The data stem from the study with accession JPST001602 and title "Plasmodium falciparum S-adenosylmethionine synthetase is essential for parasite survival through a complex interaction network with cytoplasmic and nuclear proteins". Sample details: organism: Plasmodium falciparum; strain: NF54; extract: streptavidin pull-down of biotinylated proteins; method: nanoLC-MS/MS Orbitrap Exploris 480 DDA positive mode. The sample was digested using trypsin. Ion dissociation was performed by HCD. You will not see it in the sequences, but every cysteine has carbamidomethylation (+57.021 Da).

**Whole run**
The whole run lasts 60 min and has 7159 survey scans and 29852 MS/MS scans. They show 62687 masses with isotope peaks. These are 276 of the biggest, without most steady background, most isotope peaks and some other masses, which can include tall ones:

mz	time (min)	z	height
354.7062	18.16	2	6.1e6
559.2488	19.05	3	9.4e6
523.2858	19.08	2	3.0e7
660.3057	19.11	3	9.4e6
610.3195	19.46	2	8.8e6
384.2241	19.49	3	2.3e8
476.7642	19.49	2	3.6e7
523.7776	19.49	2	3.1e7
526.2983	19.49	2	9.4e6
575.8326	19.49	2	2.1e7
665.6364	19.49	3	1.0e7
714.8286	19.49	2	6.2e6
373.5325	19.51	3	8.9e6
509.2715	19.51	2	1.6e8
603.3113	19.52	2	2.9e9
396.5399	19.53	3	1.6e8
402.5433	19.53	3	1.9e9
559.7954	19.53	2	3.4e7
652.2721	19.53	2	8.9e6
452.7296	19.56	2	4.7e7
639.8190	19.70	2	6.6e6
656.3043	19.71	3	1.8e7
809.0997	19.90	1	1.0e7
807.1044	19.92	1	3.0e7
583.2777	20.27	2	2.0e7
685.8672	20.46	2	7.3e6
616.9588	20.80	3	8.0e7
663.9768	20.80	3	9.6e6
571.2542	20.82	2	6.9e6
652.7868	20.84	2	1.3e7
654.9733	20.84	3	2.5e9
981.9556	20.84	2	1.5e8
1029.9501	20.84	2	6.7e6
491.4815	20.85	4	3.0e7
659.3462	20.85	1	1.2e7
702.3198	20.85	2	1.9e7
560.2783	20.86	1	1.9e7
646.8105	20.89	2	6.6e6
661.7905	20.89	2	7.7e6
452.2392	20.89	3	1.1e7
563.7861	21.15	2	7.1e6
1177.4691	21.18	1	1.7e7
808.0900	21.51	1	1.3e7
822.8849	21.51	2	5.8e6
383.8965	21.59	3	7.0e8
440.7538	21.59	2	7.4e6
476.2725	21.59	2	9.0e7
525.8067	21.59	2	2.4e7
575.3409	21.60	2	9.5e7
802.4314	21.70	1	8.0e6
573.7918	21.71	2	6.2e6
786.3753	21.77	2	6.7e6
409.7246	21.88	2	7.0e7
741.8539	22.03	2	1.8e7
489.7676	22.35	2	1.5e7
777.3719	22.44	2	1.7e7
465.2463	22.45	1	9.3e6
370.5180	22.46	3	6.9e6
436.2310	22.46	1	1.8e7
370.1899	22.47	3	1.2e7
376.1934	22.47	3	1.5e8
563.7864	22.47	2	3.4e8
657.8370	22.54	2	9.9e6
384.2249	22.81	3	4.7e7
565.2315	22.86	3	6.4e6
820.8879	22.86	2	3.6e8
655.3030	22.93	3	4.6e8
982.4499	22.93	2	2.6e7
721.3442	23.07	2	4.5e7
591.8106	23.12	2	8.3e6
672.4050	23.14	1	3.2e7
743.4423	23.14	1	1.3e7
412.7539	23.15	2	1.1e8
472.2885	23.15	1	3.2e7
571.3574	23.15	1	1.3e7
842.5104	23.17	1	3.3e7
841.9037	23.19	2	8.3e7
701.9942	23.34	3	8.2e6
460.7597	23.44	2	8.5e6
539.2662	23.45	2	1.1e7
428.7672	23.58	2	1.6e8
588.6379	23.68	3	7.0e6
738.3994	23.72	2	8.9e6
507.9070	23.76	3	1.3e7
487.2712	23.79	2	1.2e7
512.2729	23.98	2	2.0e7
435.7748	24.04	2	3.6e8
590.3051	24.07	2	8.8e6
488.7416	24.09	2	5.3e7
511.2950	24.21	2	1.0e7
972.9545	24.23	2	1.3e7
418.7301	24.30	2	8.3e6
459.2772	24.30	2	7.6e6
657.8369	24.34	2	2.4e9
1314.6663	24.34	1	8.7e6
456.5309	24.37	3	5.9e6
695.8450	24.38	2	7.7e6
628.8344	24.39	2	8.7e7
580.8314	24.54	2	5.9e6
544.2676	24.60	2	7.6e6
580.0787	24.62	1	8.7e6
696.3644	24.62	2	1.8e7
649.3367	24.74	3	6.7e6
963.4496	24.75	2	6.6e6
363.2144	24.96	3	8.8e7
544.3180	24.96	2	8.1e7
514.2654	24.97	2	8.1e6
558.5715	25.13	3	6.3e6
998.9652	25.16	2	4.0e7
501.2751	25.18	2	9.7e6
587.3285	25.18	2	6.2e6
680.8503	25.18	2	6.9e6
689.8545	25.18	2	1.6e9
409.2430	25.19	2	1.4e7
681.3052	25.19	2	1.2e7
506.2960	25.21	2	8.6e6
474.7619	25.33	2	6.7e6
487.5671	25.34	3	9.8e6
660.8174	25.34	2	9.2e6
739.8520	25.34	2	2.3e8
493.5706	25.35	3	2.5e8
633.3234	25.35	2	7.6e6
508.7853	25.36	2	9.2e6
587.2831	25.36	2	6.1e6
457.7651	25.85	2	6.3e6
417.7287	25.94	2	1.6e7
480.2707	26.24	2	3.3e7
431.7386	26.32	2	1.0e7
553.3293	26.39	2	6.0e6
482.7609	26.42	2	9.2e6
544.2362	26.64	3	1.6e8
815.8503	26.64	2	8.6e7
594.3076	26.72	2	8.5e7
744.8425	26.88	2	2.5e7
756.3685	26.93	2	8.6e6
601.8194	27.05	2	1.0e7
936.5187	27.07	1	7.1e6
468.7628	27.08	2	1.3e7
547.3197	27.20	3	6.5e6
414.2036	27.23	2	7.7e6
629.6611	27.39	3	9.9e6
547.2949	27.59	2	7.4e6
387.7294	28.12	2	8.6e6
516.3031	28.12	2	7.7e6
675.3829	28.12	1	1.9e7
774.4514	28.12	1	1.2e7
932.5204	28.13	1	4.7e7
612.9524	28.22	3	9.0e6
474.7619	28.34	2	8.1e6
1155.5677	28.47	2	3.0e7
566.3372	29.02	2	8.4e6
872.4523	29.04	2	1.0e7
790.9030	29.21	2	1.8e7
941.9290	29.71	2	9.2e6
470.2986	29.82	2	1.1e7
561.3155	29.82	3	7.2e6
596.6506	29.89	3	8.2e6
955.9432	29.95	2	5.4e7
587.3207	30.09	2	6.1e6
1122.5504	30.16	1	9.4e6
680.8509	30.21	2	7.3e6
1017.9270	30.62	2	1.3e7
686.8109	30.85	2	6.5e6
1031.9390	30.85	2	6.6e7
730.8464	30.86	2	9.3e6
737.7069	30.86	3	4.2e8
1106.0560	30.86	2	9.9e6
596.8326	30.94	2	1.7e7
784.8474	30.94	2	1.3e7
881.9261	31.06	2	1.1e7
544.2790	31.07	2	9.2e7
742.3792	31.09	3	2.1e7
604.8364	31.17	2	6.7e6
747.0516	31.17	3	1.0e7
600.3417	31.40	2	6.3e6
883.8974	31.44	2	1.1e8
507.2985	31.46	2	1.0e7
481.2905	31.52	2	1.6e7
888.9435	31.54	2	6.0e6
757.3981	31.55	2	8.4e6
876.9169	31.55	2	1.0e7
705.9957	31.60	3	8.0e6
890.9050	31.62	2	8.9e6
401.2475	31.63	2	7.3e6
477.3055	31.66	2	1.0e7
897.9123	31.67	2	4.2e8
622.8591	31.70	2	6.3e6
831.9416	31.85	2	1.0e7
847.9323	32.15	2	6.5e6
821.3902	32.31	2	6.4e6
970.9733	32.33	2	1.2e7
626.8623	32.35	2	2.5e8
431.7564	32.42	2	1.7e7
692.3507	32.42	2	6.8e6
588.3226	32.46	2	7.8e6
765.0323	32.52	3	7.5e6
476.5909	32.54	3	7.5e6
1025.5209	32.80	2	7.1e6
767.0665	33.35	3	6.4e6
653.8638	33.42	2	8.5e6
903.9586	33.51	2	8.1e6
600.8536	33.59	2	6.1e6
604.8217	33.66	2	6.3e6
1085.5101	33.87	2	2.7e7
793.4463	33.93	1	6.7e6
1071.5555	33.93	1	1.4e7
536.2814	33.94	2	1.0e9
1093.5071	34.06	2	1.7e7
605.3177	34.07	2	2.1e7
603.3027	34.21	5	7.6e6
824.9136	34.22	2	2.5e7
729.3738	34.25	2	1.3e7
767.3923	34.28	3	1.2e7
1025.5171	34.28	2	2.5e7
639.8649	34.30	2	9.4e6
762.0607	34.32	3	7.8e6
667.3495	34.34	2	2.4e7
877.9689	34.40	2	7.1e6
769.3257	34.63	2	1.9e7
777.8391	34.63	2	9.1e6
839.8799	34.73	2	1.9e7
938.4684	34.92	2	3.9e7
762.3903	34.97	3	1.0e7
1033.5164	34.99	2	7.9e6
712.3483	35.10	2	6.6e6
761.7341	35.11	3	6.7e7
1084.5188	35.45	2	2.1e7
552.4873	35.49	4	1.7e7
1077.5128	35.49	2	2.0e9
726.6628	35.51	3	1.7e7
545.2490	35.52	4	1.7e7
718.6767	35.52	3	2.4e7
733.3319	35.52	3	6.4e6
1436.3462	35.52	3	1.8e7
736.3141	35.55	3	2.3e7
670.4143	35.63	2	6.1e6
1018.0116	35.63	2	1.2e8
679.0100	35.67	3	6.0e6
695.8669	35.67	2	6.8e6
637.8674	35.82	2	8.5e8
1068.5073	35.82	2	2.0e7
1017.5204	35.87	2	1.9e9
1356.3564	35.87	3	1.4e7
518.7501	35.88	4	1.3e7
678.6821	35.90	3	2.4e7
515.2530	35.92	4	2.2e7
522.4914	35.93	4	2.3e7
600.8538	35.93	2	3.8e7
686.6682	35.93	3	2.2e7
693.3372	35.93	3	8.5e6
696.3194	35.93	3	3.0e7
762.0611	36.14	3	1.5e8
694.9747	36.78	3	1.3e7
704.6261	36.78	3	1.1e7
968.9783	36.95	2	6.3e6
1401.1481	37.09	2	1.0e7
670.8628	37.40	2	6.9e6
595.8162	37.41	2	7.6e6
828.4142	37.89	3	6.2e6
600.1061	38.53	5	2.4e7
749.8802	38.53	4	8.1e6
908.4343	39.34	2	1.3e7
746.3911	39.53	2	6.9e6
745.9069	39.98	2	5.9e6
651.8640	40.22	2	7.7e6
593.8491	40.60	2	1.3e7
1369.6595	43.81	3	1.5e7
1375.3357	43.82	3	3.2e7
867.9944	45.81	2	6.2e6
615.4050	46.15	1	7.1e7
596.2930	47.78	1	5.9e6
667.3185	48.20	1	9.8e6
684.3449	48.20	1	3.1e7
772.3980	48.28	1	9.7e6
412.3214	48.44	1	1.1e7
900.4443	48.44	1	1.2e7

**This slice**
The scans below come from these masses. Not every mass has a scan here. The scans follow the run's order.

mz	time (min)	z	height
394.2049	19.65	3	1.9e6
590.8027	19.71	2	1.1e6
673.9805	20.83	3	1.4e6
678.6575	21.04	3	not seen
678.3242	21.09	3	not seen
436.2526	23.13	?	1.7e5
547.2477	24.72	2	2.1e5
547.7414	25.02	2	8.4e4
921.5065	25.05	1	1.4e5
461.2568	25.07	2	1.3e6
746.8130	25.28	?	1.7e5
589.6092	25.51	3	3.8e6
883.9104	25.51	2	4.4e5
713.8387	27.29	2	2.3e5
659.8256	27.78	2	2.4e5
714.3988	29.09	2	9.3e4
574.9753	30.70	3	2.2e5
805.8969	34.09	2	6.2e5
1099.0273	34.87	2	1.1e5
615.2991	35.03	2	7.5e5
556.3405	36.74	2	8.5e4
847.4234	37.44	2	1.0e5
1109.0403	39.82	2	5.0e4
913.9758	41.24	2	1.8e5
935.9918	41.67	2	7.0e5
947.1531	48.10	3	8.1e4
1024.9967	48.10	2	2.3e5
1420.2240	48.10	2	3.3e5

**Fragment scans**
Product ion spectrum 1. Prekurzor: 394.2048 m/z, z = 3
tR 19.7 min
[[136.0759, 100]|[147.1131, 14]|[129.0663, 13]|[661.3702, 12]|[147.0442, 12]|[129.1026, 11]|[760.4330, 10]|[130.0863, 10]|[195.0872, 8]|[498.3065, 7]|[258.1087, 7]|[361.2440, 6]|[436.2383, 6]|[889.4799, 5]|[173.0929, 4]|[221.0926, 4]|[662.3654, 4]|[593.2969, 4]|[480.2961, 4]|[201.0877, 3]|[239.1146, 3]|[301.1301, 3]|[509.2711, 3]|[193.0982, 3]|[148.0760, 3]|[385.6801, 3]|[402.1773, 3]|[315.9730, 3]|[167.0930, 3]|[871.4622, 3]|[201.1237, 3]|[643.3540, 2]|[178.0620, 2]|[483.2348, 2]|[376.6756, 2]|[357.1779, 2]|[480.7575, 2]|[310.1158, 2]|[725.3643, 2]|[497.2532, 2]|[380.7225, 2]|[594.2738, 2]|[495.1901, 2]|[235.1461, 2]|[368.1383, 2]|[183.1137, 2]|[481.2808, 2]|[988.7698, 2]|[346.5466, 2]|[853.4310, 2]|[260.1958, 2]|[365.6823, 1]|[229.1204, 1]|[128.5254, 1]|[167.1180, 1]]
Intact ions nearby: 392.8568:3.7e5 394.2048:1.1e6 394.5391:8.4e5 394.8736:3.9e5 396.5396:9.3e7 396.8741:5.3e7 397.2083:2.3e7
Peak identities:
* 136.08 = imm(Y)
* 147.11 = y_1
* 129.07 = int. GA
* 661.37 = y_5
* 129.10 = y_1-H2O
* 760.43 = y_6
* 130.09 = y_1-NH3
* 498.31 = y_4
* 258.11 = int. GAE
* 361.24 = y_3
* 436.24 = y_7-H2O++
* 889.48 = y_7
* 173.09 = int. AE-CO
* 221.09 = b_2
* 480.30 = y_4-H2O
* 201.09 = int. AE
* 239.11 = int. HT
* 301.13 = int. YH
* 509.27 = y_9++
* 193.10 = a_2
* 402.18 = int. YHT
* 871.46 = y_7-H2O
* 201.12 = int. EV-CO
* 643.35 = y_5-H2O
* 357.18 = int. GAEV
* 480.76 = y_8++
* 380.72 = y_6++
* 481.28 = y_4-NH3
* 260.20 = y_2
* 229.12 = int. EV
Suggested sequence: YGAEVYHTLK
Probability: 0.99

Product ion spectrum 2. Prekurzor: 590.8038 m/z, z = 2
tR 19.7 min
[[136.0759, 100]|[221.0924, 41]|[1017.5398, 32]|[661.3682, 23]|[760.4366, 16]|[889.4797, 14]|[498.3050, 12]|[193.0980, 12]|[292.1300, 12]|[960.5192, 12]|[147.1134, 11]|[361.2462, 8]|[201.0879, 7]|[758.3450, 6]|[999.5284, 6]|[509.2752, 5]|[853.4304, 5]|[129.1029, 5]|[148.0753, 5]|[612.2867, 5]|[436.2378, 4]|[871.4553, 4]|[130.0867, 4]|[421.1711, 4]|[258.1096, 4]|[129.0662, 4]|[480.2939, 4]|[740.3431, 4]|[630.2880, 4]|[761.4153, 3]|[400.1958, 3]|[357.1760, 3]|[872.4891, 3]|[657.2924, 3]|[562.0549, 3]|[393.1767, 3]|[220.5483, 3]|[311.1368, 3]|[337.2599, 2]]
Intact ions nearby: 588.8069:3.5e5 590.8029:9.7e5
Same neutral mass as scan 1, in a different charge state and at about the same time. Recurring here: that scan's b_2, y_1, y_3, y_4, y_5, y_6, y_7 and y_9++.
Peak identities:
* 136.08 = imm(Y)
* 221.09 = b_2
* 1017.54 = y_9
* 661.37 = y_5
* 760.44 = y_6
* 889.48 = y_7
* 498.31 = y_4
* 193.10 = a_2
* 292.13 = b_3
* 960.52 = y_8
* 147.11 = y_1
* 361.25 = y_3
* 201.09 = int. AE
* 999.53 = y_9-H2O
* 509.28 = y_9++
* 129.10 = y_1-H2O
* 436.24 = y_7-H2O++
* 130.09 = y_1-NH3
* 421.17 = b_4
* 258.11 = int. GAE
* 129.07 = int. GA
* 480.29 = y_4-H2O
* 400.20 = int. VYH
* 357.18 = int. GAEV
* 393.18 = a_4
Suggested sequence: YGAEVYHTLK
Probability: 0.99

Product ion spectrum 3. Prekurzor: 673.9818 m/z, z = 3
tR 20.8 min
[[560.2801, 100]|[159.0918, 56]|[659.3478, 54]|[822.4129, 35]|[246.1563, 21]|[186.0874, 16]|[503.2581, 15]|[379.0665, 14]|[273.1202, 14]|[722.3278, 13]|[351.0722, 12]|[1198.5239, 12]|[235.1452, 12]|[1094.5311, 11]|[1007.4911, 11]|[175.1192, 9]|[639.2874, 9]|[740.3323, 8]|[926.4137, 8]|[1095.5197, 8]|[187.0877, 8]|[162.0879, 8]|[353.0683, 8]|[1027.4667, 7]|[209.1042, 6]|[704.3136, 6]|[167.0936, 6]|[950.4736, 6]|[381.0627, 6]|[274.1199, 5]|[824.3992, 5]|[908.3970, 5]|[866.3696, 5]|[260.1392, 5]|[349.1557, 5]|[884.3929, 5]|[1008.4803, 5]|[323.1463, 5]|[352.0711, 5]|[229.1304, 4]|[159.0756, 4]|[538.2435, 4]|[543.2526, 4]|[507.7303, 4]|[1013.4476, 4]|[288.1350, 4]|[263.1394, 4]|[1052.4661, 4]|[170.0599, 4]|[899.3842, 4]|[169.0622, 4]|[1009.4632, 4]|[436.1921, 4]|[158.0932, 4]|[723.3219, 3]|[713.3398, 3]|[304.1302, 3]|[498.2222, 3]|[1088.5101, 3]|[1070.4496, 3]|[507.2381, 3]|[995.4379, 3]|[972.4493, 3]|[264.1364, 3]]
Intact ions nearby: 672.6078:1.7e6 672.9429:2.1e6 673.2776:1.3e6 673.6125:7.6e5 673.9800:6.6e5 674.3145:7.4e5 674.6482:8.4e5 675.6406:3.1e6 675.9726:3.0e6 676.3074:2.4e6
Peak identities: -
Suggested sequence: no confident match

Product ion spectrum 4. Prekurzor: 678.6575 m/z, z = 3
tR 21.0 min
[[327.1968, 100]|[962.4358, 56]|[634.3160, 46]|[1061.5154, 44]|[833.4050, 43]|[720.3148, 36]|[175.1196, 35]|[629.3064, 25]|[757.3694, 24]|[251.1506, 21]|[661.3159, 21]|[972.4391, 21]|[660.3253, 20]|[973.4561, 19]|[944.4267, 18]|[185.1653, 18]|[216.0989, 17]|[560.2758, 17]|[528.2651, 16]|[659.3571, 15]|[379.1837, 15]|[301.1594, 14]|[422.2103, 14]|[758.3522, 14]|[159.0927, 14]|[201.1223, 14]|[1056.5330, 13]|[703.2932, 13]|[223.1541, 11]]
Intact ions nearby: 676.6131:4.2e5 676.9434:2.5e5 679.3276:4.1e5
Peak identities:
* 962.44 = y_8
* 1061.52 = y_9
* 833.41 = y_7
* 720.31 = y_6
* 629.31 = b_6
* 757.37 = b_7
* 251.15 = b_2
* 972.44 = b_9
* 944.43 = y_8-H2O
* 216.10 = int. QS
* 379.18 = b_7++
* 201.12 = int. LS
* 703.29 = y_6-NH3
* 223.15 = a_2
Suggested sequence: IHSGSFQSQVELSNDQEK selected as M+1
Probability: 0.85

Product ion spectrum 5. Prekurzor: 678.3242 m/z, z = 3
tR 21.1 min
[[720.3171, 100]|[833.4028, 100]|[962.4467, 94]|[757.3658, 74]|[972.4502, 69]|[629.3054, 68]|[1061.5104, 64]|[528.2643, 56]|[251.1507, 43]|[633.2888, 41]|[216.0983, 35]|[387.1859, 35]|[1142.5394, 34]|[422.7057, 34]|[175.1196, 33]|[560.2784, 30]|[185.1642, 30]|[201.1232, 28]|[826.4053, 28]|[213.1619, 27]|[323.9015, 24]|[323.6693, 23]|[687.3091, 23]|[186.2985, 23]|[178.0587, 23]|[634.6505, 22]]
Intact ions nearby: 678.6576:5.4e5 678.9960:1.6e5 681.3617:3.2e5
Peak identities:
* 720.32 = y_6
* 833.40 = y_7
* 962.45 = y_8
* 757.37 = b_7
* 972.45 = b_9
* 629.31 = b_6
* 1061.51 = y_9
* 251.15 = b_2
* 633.29 = y_5
* 216.10 = int. QS
* 387.19 = y_3-NH3
* 422.71 = b_8++
* 201.12 = int. LS
Suggested sequence: IHSGSFQSQVELSNDQEK
Probability: 0.99

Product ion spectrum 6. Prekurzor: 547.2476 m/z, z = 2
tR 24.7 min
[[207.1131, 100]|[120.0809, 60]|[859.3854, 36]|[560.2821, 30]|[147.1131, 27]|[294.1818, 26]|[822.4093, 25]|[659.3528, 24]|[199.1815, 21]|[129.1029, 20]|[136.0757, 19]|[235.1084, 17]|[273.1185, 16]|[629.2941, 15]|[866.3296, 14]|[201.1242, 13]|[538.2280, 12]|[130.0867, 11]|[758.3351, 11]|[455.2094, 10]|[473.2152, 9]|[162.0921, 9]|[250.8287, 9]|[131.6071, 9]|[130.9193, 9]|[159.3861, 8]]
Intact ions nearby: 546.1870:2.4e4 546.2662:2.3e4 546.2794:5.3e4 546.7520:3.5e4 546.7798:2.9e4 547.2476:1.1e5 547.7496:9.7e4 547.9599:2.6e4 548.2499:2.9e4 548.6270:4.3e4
Peak identities:
* 207.11 = a_2
* 120.08 = imm(F)
* 859.39 = y_7
* 147.11 = y_1
* 294.18 = y_2
* 129.10 = y_1-H2O
* 136.08 = imm(Y)
* 235.11 = b_2
* 629.29 = y_5
* 130.09 = y_1-NH3
* 758.34 = y_6
Suggested sequence: SFTEDGYFK
Probability: 0.99

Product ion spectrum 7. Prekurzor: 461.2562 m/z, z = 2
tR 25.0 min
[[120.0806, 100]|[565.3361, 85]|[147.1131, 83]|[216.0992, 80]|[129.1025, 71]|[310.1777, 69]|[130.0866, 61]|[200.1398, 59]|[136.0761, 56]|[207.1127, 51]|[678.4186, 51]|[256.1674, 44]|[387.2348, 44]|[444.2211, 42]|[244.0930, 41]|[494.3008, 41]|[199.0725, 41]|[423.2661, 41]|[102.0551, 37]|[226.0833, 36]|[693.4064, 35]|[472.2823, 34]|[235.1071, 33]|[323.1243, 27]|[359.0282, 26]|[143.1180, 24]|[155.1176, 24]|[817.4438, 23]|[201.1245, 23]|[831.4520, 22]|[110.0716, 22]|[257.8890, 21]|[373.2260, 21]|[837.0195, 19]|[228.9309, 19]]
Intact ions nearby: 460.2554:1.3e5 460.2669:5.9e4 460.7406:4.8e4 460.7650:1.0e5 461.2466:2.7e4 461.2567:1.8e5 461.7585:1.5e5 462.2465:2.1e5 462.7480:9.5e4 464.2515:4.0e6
Peak identities:
* 565.34 = y_5
* 147.11 = y_1
* 216.10 = a_2
* 129.10 = y_1-H2O
* 310.18 = y_2
* 130.09 = y_1-NH3
* 136.08 = imm(Y)
* 678.42 = y_6
* 256.17 = int. LAA
* 244.09 = b_2
* 494.30 = y_4
* 423.27 = y_3
* 102.06 = imm(E)
* 226.08 = b_2-H2O
Suggested sequence: NELAALYK
Probability: 0.99

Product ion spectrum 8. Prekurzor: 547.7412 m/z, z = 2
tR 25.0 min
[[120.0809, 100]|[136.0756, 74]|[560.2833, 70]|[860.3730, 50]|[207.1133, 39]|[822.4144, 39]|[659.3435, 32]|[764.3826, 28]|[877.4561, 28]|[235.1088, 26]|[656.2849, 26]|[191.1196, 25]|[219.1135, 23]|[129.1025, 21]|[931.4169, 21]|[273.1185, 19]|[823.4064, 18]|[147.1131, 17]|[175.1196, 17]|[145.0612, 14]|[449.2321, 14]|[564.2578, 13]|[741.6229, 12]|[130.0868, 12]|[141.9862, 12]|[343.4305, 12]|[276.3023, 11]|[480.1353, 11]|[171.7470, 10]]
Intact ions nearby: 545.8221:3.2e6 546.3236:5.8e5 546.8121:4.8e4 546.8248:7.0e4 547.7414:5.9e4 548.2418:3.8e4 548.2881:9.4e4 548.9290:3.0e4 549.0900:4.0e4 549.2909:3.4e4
Peak identities:
* 120.08 = imm(F)
* 136.08 = imm(Y)
* 860.37 = y_7
* 207.11 = a_2
* 235.11 = b_2
* 656.28 = y_5
* 931.42 = y_8
* 175.12 = y_1
Suggested sequence: YAGFSSCFR
Probability: 0.98

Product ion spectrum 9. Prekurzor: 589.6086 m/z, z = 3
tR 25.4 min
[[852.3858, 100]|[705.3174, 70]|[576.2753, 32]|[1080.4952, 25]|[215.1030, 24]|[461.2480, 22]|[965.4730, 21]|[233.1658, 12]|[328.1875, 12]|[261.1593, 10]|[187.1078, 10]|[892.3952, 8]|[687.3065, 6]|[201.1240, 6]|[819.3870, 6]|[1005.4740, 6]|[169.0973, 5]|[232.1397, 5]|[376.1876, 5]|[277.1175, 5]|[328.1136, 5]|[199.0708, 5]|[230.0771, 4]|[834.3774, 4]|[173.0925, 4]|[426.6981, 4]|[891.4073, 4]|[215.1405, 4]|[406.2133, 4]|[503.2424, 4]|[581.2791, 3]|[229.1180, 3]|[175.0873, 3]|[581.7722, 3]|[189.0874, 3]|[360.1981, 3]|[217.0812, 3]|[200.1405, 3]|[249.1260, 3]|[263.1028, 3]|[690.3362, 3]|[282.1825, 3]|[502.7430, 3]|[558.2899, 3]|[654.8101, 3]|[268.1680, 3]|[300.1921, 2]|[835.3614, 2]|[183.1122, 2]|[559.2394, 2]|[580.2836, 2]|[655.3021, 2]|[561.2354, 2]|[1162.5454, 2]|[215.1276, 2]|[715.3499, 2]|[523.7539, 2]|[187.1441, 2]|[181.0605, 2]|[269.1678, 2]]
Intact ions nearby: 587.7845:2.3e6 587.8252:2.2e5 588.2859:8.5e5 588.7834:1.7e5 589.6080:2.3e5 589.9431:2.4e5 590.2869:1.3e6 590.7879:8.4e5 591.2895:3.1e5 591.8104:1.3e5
Peak identities:
* 261.16 = y_2
* 687.31 = b_12-H2O++
* 819.39 = y_7
* 376.19 = y_3
* 328.11 = b_3-H2O
* 199.07 = b_2-H2O
* 581.28 = y_10++
* 189.09 = a_2
* 217.08 = b_2
* 690.34 = y_6
* 558.29 = y_5-NH3
* 654.81 = y_11++
* 835.36 = b_7
* 523.75 = y_9++
Suggested sequence: ESELFDNIEDAKDNK
Probability: 0.90
Likely co-fragmented peptide: VDIFEDTQGR (2+), giving b_2 215.10, y_2 232.14, b_3 328.19, y_3 360.20, y_4 461.25, y_5 576.28, y_6 705.32, y_7 852.39, y_8 965.47, y_9 1080.50

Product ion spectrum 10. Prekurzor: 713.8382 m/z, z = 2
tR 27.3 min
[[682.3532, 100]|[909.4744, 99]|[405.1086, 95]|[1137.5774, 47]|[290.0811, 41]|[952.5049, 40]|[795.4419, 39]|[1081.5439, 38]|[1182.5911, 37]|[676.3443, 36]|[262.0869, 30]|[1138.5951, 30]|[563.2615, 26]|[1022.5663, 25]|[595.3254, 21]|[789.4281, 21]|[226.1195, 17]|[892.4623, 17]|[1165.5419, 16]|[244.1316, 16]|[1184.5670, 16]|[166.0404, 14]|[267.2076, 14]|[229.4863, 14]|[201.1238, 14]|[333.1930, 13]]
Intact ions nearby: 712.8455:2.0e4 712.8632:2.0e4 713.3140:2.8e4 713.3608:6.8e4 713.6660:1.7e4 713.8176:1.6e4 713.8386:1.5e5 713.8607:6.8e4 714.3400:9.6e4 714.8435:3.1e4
Peak identities:
* 682.35 = y_6
* 909.47 = y_8
* 405.11 = b_3
* 1137.58 = y_10
* 290.08 = b_2
* 795.44 = y_7
* 262.09 = a_2
* 1022.57 = y_9
* 595.33 = y_5
* 892.46 = y_8-NH3
* 201.12 = int. IS
Suggested sequence: CEDINISGSLYR
Probability: 0.99

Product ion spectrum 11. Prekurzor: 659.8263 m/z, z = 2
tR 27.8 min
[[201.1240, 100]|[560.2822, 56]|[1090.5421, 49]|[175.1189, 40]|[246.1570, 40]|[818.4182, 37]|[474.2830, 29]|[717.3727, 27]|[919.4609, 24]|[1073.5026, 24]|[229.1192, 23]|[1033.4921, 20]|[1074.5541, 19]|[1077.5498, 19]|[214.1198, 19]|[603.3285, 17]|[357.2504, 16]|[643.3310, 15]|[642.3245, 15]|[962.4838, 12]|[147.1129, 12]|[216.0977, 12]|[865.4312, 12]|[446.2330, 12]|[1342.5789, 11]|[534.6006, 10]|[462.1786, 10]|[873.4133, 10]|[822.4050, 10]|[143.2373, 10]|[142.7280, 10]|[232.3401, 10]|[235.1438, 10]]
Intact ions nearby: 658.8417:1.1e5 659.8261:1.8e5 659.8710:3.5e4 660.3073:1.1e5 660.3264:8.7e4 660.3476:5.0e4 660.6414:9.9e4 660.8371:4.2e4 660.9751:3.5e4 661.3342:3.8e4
Peak identities:
* 201.12 = a_2
* 1090.54 = y_9
* 175.12 = y_1
* 818.42 = y_6
* 474.28 = y_3
* 717.37 = y_5
* 919.46 = y_7
* 1073.50 = y_9-NH3
* 229.12 = b_2
* 1033.49 = y_8
* 603.33 = y_4
* 216.10 = int. NT
Suggested sequence: DLGNTTNEWIR
Probability: 0.99

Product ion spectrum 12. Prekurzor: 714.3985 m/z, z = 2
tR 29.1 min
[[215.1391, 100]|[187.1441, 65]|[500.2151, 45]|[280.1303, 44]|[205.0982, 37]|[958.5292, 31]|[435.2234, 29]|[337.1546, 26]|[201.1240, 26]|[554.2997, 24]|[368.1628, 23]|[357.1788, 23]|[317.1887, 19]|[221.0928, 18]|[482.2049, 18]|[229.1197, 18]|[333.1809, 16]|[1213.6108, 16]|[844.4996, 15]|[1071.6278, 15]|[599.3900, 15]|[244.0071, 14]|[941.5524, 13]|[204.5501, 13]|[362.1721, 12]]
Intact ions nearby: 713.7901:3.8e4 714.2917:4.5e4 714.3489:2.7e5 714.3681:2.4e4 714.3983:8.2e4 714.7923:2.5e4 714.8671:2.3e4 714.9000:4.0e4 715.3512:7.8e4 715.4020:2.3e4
Peak identities:
* 958.53 = y_8
* 201.12 = a_2
* 357.18 = b_3
* 229.12 = b_2
* 844.50 = y_7
* 1071.63 = y_9
Suggested sequence: DLQINTQQINLK
Probability: 0.90

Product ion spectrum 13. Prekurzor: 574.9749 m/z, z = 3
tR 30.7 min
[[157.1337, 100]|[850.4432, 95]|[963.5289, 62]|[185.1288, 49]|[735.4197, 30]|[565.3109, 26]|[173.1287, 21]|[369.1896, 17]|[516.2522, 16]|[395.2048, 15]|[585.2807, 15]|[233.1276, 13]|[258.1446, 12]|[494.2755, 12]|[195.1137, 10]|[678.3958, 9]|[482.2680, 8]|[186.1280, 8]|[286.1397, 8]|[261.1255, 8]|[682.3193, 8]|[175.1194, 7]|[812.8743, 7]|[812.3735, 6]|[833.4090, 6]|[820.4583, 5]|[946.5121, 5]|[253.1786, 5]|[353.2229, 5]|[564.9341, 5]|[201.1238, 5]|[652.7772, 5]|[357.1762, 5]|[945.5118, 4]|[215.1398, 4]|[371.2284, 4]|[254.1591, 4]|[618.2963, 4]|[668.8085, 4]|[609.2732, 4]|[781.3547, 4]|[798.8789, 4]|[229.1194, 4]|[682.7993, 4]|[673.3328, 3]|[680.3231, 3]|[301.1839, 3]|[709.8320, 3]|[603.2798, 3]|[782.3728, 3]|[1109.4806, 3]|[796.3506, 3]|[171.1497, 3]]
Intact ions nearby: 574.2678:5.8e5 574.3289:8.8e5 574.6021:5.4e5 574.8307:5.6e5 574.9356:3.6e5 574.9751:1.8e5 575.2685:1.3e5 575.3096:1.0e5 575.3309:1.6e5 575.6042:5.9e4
Peak identities: -
Suggested sequence: unidentified
Seems to contain ions of: AILNGLAVGYR (2+), giving y_1 175.12, b_2 185.13, y_3 395.20, y_4 494.28, y_5 565.31, y_6 678.40, y_7 735.42

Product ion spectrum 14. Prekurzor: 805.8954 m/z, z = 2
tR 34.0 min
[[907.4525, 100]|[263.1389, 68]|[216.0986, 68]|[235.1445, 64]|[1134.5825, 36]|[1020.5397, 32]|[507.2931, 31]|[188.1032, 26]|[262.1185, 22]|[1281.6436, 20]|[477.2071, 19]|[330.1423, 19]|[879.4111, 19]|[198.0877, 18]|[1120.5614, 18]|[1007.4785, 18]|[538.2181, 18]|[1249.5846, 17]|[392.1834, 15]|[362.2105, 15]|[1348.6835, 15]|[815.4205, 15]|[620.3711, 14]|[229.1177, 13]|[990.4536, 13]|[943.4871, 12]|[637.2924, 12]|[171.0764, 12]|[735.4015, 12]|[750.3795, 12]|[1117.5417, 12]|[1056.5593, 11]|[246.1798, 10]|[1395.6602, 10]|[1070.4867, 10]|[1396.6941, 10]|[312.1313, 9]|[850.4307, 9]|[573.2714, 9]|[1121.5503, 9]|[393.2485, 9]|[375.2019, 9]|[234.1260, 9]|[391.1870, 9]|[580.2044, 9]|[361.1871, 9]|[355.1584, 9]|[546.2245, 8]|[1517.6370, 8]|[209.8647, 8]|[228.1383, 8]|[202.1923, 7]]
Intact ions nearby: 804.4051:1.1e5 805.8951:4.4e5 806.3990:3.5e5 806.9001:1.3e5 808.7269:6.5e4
Peak identities:
* 907.45 = y_8
* 216.10 = b_2
* 1134.58 = y_10
* 1020.54 = y_9
* 507.29 = y_4
* 188.10 = a_2
* 262.12 = int. NF
* 1281.64 = y_11
* 477.21 = b_4
* 330.14 = b_3
* 198.09 = b_2-H2O
* 620.37 = y_5
* 229.12 = int. DI
* 735.40 = y_6
* 1117.54 = y_10-NH3
* 246.18 = y_2
* 312.13 = b_3-H2O
* 850.43 = y_7
* 393.25 = y_3
* 375.20 = int. FNL
* 234.13 = int. NF-CO
* 361.19 = int. NFV
Suggested sequence: NTNFNLGDDINFVK
Probability: 0.99

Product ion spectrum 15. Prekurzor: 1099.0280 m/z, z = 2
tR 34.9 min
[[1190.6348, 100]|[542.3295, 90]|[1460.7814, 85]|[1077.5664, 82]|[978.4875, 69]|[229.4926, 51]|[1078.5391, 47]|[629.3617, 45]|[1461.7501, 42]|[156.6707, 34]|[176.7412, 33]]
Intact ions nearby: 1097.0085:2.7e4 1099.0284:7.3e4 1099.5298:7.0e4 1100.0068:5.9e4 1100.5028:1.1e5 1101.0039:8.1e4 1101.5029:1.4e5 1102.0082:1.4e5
Peak identities:
* 1190.63 = y_11
* 542.33 = y_5
* 1460.78 = y_14
* 1077.57 = y_10
* 978.49 = y_9
* 629.36 = y_6
Suggested sequence: ESNENYGNVLVDFSSPNIAK
Probability: 0.90

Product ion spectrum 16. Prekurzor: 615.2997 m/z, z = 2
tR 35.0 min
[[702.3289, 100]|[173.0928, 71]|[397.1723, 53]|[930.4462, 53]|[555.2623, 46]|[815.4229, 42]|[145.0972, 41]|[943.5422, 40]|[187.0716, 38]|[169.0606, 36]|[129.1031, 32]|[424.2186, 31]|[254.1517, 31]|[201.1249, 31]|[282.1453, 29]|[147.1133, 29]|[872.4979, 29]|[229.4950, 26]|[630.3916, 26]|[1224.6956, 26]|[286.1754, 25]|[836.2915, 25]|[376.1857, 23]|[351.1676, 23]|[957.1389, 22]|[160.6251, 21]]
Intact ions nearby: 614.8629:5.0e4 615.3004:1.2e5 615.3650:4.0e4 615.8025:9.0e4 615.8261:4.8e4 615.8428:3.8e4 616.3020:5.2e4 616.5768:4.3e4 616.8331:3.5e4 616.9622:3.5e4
Peak identities:
* 702.33 = y_5
* 397.17 = b_4-H2O
* 930.45 = y_7
* 555.26 = y_4
* 815.42 = y_6
* 187.07 = b_2
* 169.06 = b_2-H2O
* 129.10 = y_1-H2O
* 424.22 = y_3
* 282.15 = b_3-H2O
* 147.11 = y_1
* 376.19 = int. DLF
Suggested sequence: EGIDLFMNYK
Probability: 0.99

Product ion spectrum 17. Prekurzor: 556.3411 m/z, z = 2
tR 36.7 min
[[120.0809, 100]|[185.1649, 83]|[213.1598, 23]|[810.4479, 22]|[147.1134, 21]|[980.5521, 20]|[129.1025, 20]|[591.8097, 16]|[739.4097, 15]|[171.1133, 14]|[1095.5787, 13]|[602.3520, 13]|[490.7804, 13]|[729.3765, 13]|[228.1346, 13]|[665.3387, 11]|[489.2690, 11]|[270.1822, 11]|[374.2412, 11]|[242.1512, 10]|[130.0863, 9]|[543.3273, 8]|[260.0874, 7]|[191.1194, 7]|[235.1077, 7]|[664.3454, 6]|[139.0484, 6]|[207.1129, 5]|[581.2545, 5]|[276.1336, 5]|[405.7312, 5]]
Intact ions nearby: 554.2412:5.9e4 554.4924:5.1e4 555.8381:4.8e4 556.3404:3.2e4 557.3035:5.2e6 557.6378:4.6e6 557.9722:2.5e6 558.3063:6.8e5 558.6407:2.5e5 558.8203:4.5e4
Peak identities:
* 185.16 = a_2
* 213.16 = b_2
* 147.11 = y_1
* 129.10 = y_1-H2O
* 602.35 = y_5
* 489.27 = y_4
* 374.24 = y_3
* 130.09 = y_1-NH3
Suggested sequence: VILPSIDNIK
Probability: 0.90

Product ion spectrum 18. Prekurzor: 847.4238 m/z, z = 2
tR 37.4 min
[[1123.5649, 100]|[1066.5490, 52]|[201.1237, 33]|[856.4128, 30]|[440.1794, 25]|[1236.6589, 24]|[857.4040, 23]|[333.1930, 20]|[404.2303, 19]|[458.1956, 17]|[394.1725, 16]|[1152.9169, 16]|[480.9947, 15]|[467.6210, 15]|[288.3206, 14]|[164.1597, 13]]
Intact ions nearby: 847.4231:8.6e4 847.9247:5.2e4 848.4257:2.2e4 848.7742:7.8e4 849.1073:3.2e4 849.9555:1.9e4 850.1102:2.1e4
Peak identities:
* 1123.56 = y_9
* 1066.55 = y_8
* 201.12 = a_2
* 856.41 = y_6
* 440.18 = b_4-H2O
* 1236.66 = y_10
* 458.20 = b_4
Suggested sequence: EVNDLGPIYGFQWR
Probability: 0.90

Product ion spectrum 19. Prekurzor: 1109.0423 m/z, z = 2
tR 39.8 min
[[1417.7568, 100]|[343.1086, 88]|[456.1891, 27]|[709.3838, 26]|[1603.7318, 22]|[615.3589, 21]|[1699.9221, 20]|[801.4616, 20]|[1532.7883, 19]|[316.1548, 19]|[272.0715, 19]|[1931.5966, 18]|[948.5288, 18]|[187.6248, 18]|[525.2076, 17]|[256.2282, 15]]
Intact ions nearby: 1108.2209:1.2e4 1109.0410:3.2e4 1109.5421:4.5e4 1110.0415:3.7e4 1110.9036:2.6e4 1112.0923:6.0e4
Peak identities:
* 1417.76 = y_13
* 343.11 = b_3
* 456.19 = b_4
* 709.38 = y_13++
* 615.36 = y_5
* 801.46 = y_7
* 1532.79 = y_14
* 272.07 = b_2
* 948.53 = y_8
* 525.21 = b_5-H2O
Suggested sequence: CQ(-17.03)ALSAADPGSDLFSVQALQR
Probability: 0.40

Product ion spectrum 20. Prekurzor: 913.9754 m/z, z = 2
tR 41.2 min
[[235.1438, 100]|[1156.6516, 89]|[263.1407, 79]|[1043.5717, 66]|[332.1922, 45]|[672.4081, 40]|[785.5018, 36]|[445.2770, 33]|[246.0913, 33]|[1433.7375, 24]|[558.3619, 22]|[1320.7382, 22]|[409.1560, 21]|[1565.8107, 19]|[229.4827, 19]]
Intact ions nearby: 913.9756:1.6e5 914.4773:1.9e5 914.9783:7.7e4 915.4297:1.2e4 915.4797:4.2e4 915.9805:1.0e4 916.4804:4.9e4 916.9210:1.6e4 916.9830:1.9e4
Peak identities:
* 235.14 = a_2
* 1156.65 = y_10
* 263.14 = b_2
* 1043.57 = y_9
* 332.19 = y_3
* 672.41 = y_6
* 785.50 = y_7
* 445.28 = y_4
* 246.09 = int. MN
* 1433.74 = y_12
* 558.36 = y_5
* 409.16 = int. MNY
Suggested sequence: YVMNYLEEINLLNAK
Probability: 0.99

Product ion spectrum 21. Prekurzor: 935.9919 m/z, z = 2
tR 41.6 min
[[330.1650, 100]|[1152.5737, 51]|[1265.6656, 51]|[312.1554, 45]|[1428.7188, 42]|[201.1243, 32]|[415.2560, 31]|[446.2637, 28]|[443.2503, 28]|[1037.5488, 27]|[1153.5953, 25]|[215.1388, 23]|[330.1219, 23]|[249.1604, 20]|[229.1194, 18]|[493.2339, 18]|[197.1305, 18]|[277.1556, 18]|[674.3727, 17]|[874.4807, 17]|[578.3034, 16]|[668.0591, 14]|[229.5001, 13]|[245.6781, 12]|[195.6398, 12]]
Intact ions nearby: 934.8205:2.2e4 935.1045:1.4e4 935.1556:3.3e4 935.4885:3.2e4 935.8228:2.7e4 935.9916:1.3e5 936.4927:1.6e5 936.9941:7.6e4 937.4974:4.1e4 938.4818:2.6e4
Peak identities:
* 330.17 = b_3
* 1152.57 = y_10
* 1265.67 = y_11
* 312.16 = b_3-H2O
* 1428.72 = y_12
* 201.12 = y_2-NH3
* 415.26 = a_4
* 446.26 = y_4
* 443.25 = b_4
* 1037.55 = y_9
* 215.14 = b_2
* 249.16 = int. IY-CO
* 229.12 = int. DI
* 197.13 = b_2-H2O
* 277.16 = int. IY
* 674.37 = y_6
* 874.48 = y_8
Suggested sequence: LTDIYIDYTVVEDLAK
Probability: 0.99

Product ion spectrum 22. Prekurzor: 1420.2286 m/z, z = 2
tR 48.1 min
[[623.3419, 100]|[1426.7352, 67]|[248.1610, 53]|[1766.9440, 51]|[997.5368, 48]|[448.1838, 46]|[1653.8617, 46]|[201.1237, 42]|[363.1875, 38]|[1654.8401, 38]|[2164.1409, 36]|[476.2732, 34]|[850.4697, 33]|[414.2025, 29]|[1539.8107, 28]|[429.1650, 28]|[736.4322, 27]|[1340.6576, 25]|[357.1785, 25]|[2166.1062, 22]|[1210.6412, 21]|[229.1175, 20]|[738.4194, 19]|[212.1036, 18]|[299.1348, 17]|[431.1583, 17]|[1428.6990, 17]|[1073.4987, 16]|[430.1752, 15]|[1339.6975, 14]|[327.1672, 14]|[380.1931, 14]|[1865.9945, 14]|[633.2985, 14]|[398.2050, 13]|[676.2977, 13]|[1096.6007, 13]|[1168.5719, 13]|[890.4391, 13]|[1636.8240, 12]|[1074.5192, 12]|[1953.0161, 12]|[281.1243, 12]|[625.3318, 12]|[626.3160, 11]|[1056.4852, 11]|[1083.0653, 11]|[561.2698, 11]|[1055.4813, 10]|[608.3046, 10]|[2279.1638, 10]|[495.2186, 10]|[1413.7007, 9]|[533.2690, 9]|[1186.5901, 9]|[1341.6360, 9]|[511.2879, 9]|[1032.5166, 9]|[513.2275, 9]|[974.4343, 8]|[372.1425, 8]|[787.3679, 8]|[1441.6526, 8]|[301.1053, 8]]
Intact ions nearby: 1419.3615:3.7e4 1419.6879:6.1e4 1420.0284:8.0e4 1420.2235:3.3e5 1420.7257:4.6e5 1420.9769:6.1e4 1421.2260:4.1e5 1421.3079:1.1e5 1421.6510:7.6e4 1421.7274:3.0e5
Peak identities:
* 623.34 = y_5
* 1426.74 = y_12
* 248.16 = y_2
* 1766.94 = y_15
* 997.54 = y_8
* 448.18 = int. QGFD
* 1653.86 = y_14
* 201.12 = a_2
* 363.19 = y_3
* 2164.14 = y_19
* 476.27 = y_4
* 850.47 = y_7
* 414.20 = b_4
* 1539.81 = y_13
* 736.43 = y_6
* 357.18 = b_3
* 1210.64 = y_10
* 229.12 = b_2
* 212.10 = int. PN
* 299.13 = int. PNS
* 1073.50 = b_10
* 1339.70 = y_11
* 1865.99 = y_16
* 398.21 = int. PNSV
* 676.30 = b_6
* 1096.60 = y_9
* 1168.57 = b_11-H2O
* 1636.82 = y_14-NH3
* 1953.02 = y_17
* 281.12 = int. PNS-H2O
* 625.33 = int. PNSVLN
* 1056.49 = b_10-H2O isotope
* 561.27 = b_5
* 1055.48 = b_10-H2O
* 2279.16 = y_20
* 1413.70 = b_13
* 1186.59 = b_11
* 511.29 = int. PNSVL
* 974.43 = b_9
Suggested sequence: DIQGFDPNSVLNLSENVFNIFLDTK
Probability: 0.90

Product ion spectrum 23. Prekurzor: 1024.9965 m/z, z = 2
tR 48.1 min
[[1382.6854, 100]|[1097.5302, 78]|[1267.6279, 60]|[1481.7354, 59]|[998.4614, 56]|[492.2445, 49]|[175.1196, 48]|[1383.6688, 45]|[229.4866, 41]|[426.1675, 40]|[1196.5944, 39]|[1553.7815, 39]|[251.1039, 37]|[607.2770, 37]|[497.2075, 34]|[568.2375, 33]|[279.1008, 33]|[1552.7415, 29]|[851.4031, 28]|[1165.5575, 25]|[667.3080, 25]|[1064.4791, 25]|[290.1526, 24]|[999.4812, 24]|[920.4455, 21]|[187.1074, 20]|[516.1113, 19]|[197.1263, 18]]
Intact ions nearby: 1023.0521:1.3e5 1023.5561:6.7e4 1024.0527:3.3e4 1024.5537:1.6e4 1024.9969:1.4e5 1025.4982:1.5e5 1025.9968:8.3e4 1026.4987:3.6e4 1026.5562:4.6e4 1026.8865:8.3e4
Peak identities:
* 1382.69 = y_12
* 1097.53 = y_9
* 1267.63 = y_11
* 1481.74 = y_13
* 998.46 = y_8
* 492.24 = y_4
* 175.12 = y_1
* 426.17 = b_3
* 1196.59 = y_10
* 251.10 = a_2
* 607.28 = y_5
* 497.21 = b_4
* 568.24 = b_5
* 279.10 = b_2
* 1552.74 = y_14
* 851.40 = y_7
* 667.31 = b_6
* 290.15 = int. FAA
Suggested sequence: DYFAAVDAVVFMIDTTDR
Probability: 0.90

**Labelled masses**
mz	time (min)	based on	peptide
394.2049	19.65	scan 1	YGAEVYHTLK
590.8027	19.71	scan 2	YGAEVYHTLK
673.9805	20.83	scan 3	unlabelled
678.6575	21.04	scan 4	IHSGSFQSQVELSNDQEK selected as M+1
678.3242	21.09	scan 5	IHSGSFQSQVELSNDQEK
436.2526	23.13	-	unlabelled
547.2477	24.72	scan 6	SFTEDGYFK
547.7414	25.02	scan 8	YAGFSSCFR
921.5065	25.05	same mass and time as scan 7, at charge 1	NELAALYK
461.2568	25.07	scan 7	NELAALYK
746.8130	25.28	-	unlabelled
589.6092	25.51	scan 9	ESELFDNIEDAKDNK
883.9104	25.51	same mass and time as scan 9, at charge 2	ESELFDNIEDAKDNK
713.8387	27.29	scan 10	CEDINISGSLYR
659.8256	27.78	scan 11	DLGNTTNEWIR
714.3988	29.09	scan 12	DLQINTQQINLK
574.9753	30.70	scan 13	unlabelled
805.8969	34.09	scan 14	NTNFNLGDDINFVK
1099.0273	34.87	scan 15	ESNENYGNVLVDFSSPNIAK
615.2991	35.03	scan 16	EGIDLFMNYK
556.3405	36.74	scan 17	VILPSIDNIK
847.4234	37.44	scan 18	EVNDLGPIYGFQWR
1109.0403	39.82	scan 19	CQ(-17.03)ALSAADPGSDLFSVQALQR (only a guess)
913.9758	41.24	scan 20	YVMNYLEEINLLNAK
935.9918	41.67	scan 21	LTDIYIDYTVVEDLAK
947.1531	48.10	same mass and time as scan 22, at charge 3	DIQGFDPNSVLNLSENVFNIFLDTK
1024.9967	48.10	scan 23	DYFAAVDAVVFMIDTTDR
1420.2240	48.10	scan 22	DIQGFDPNSVLNLSENVFNIFLDTK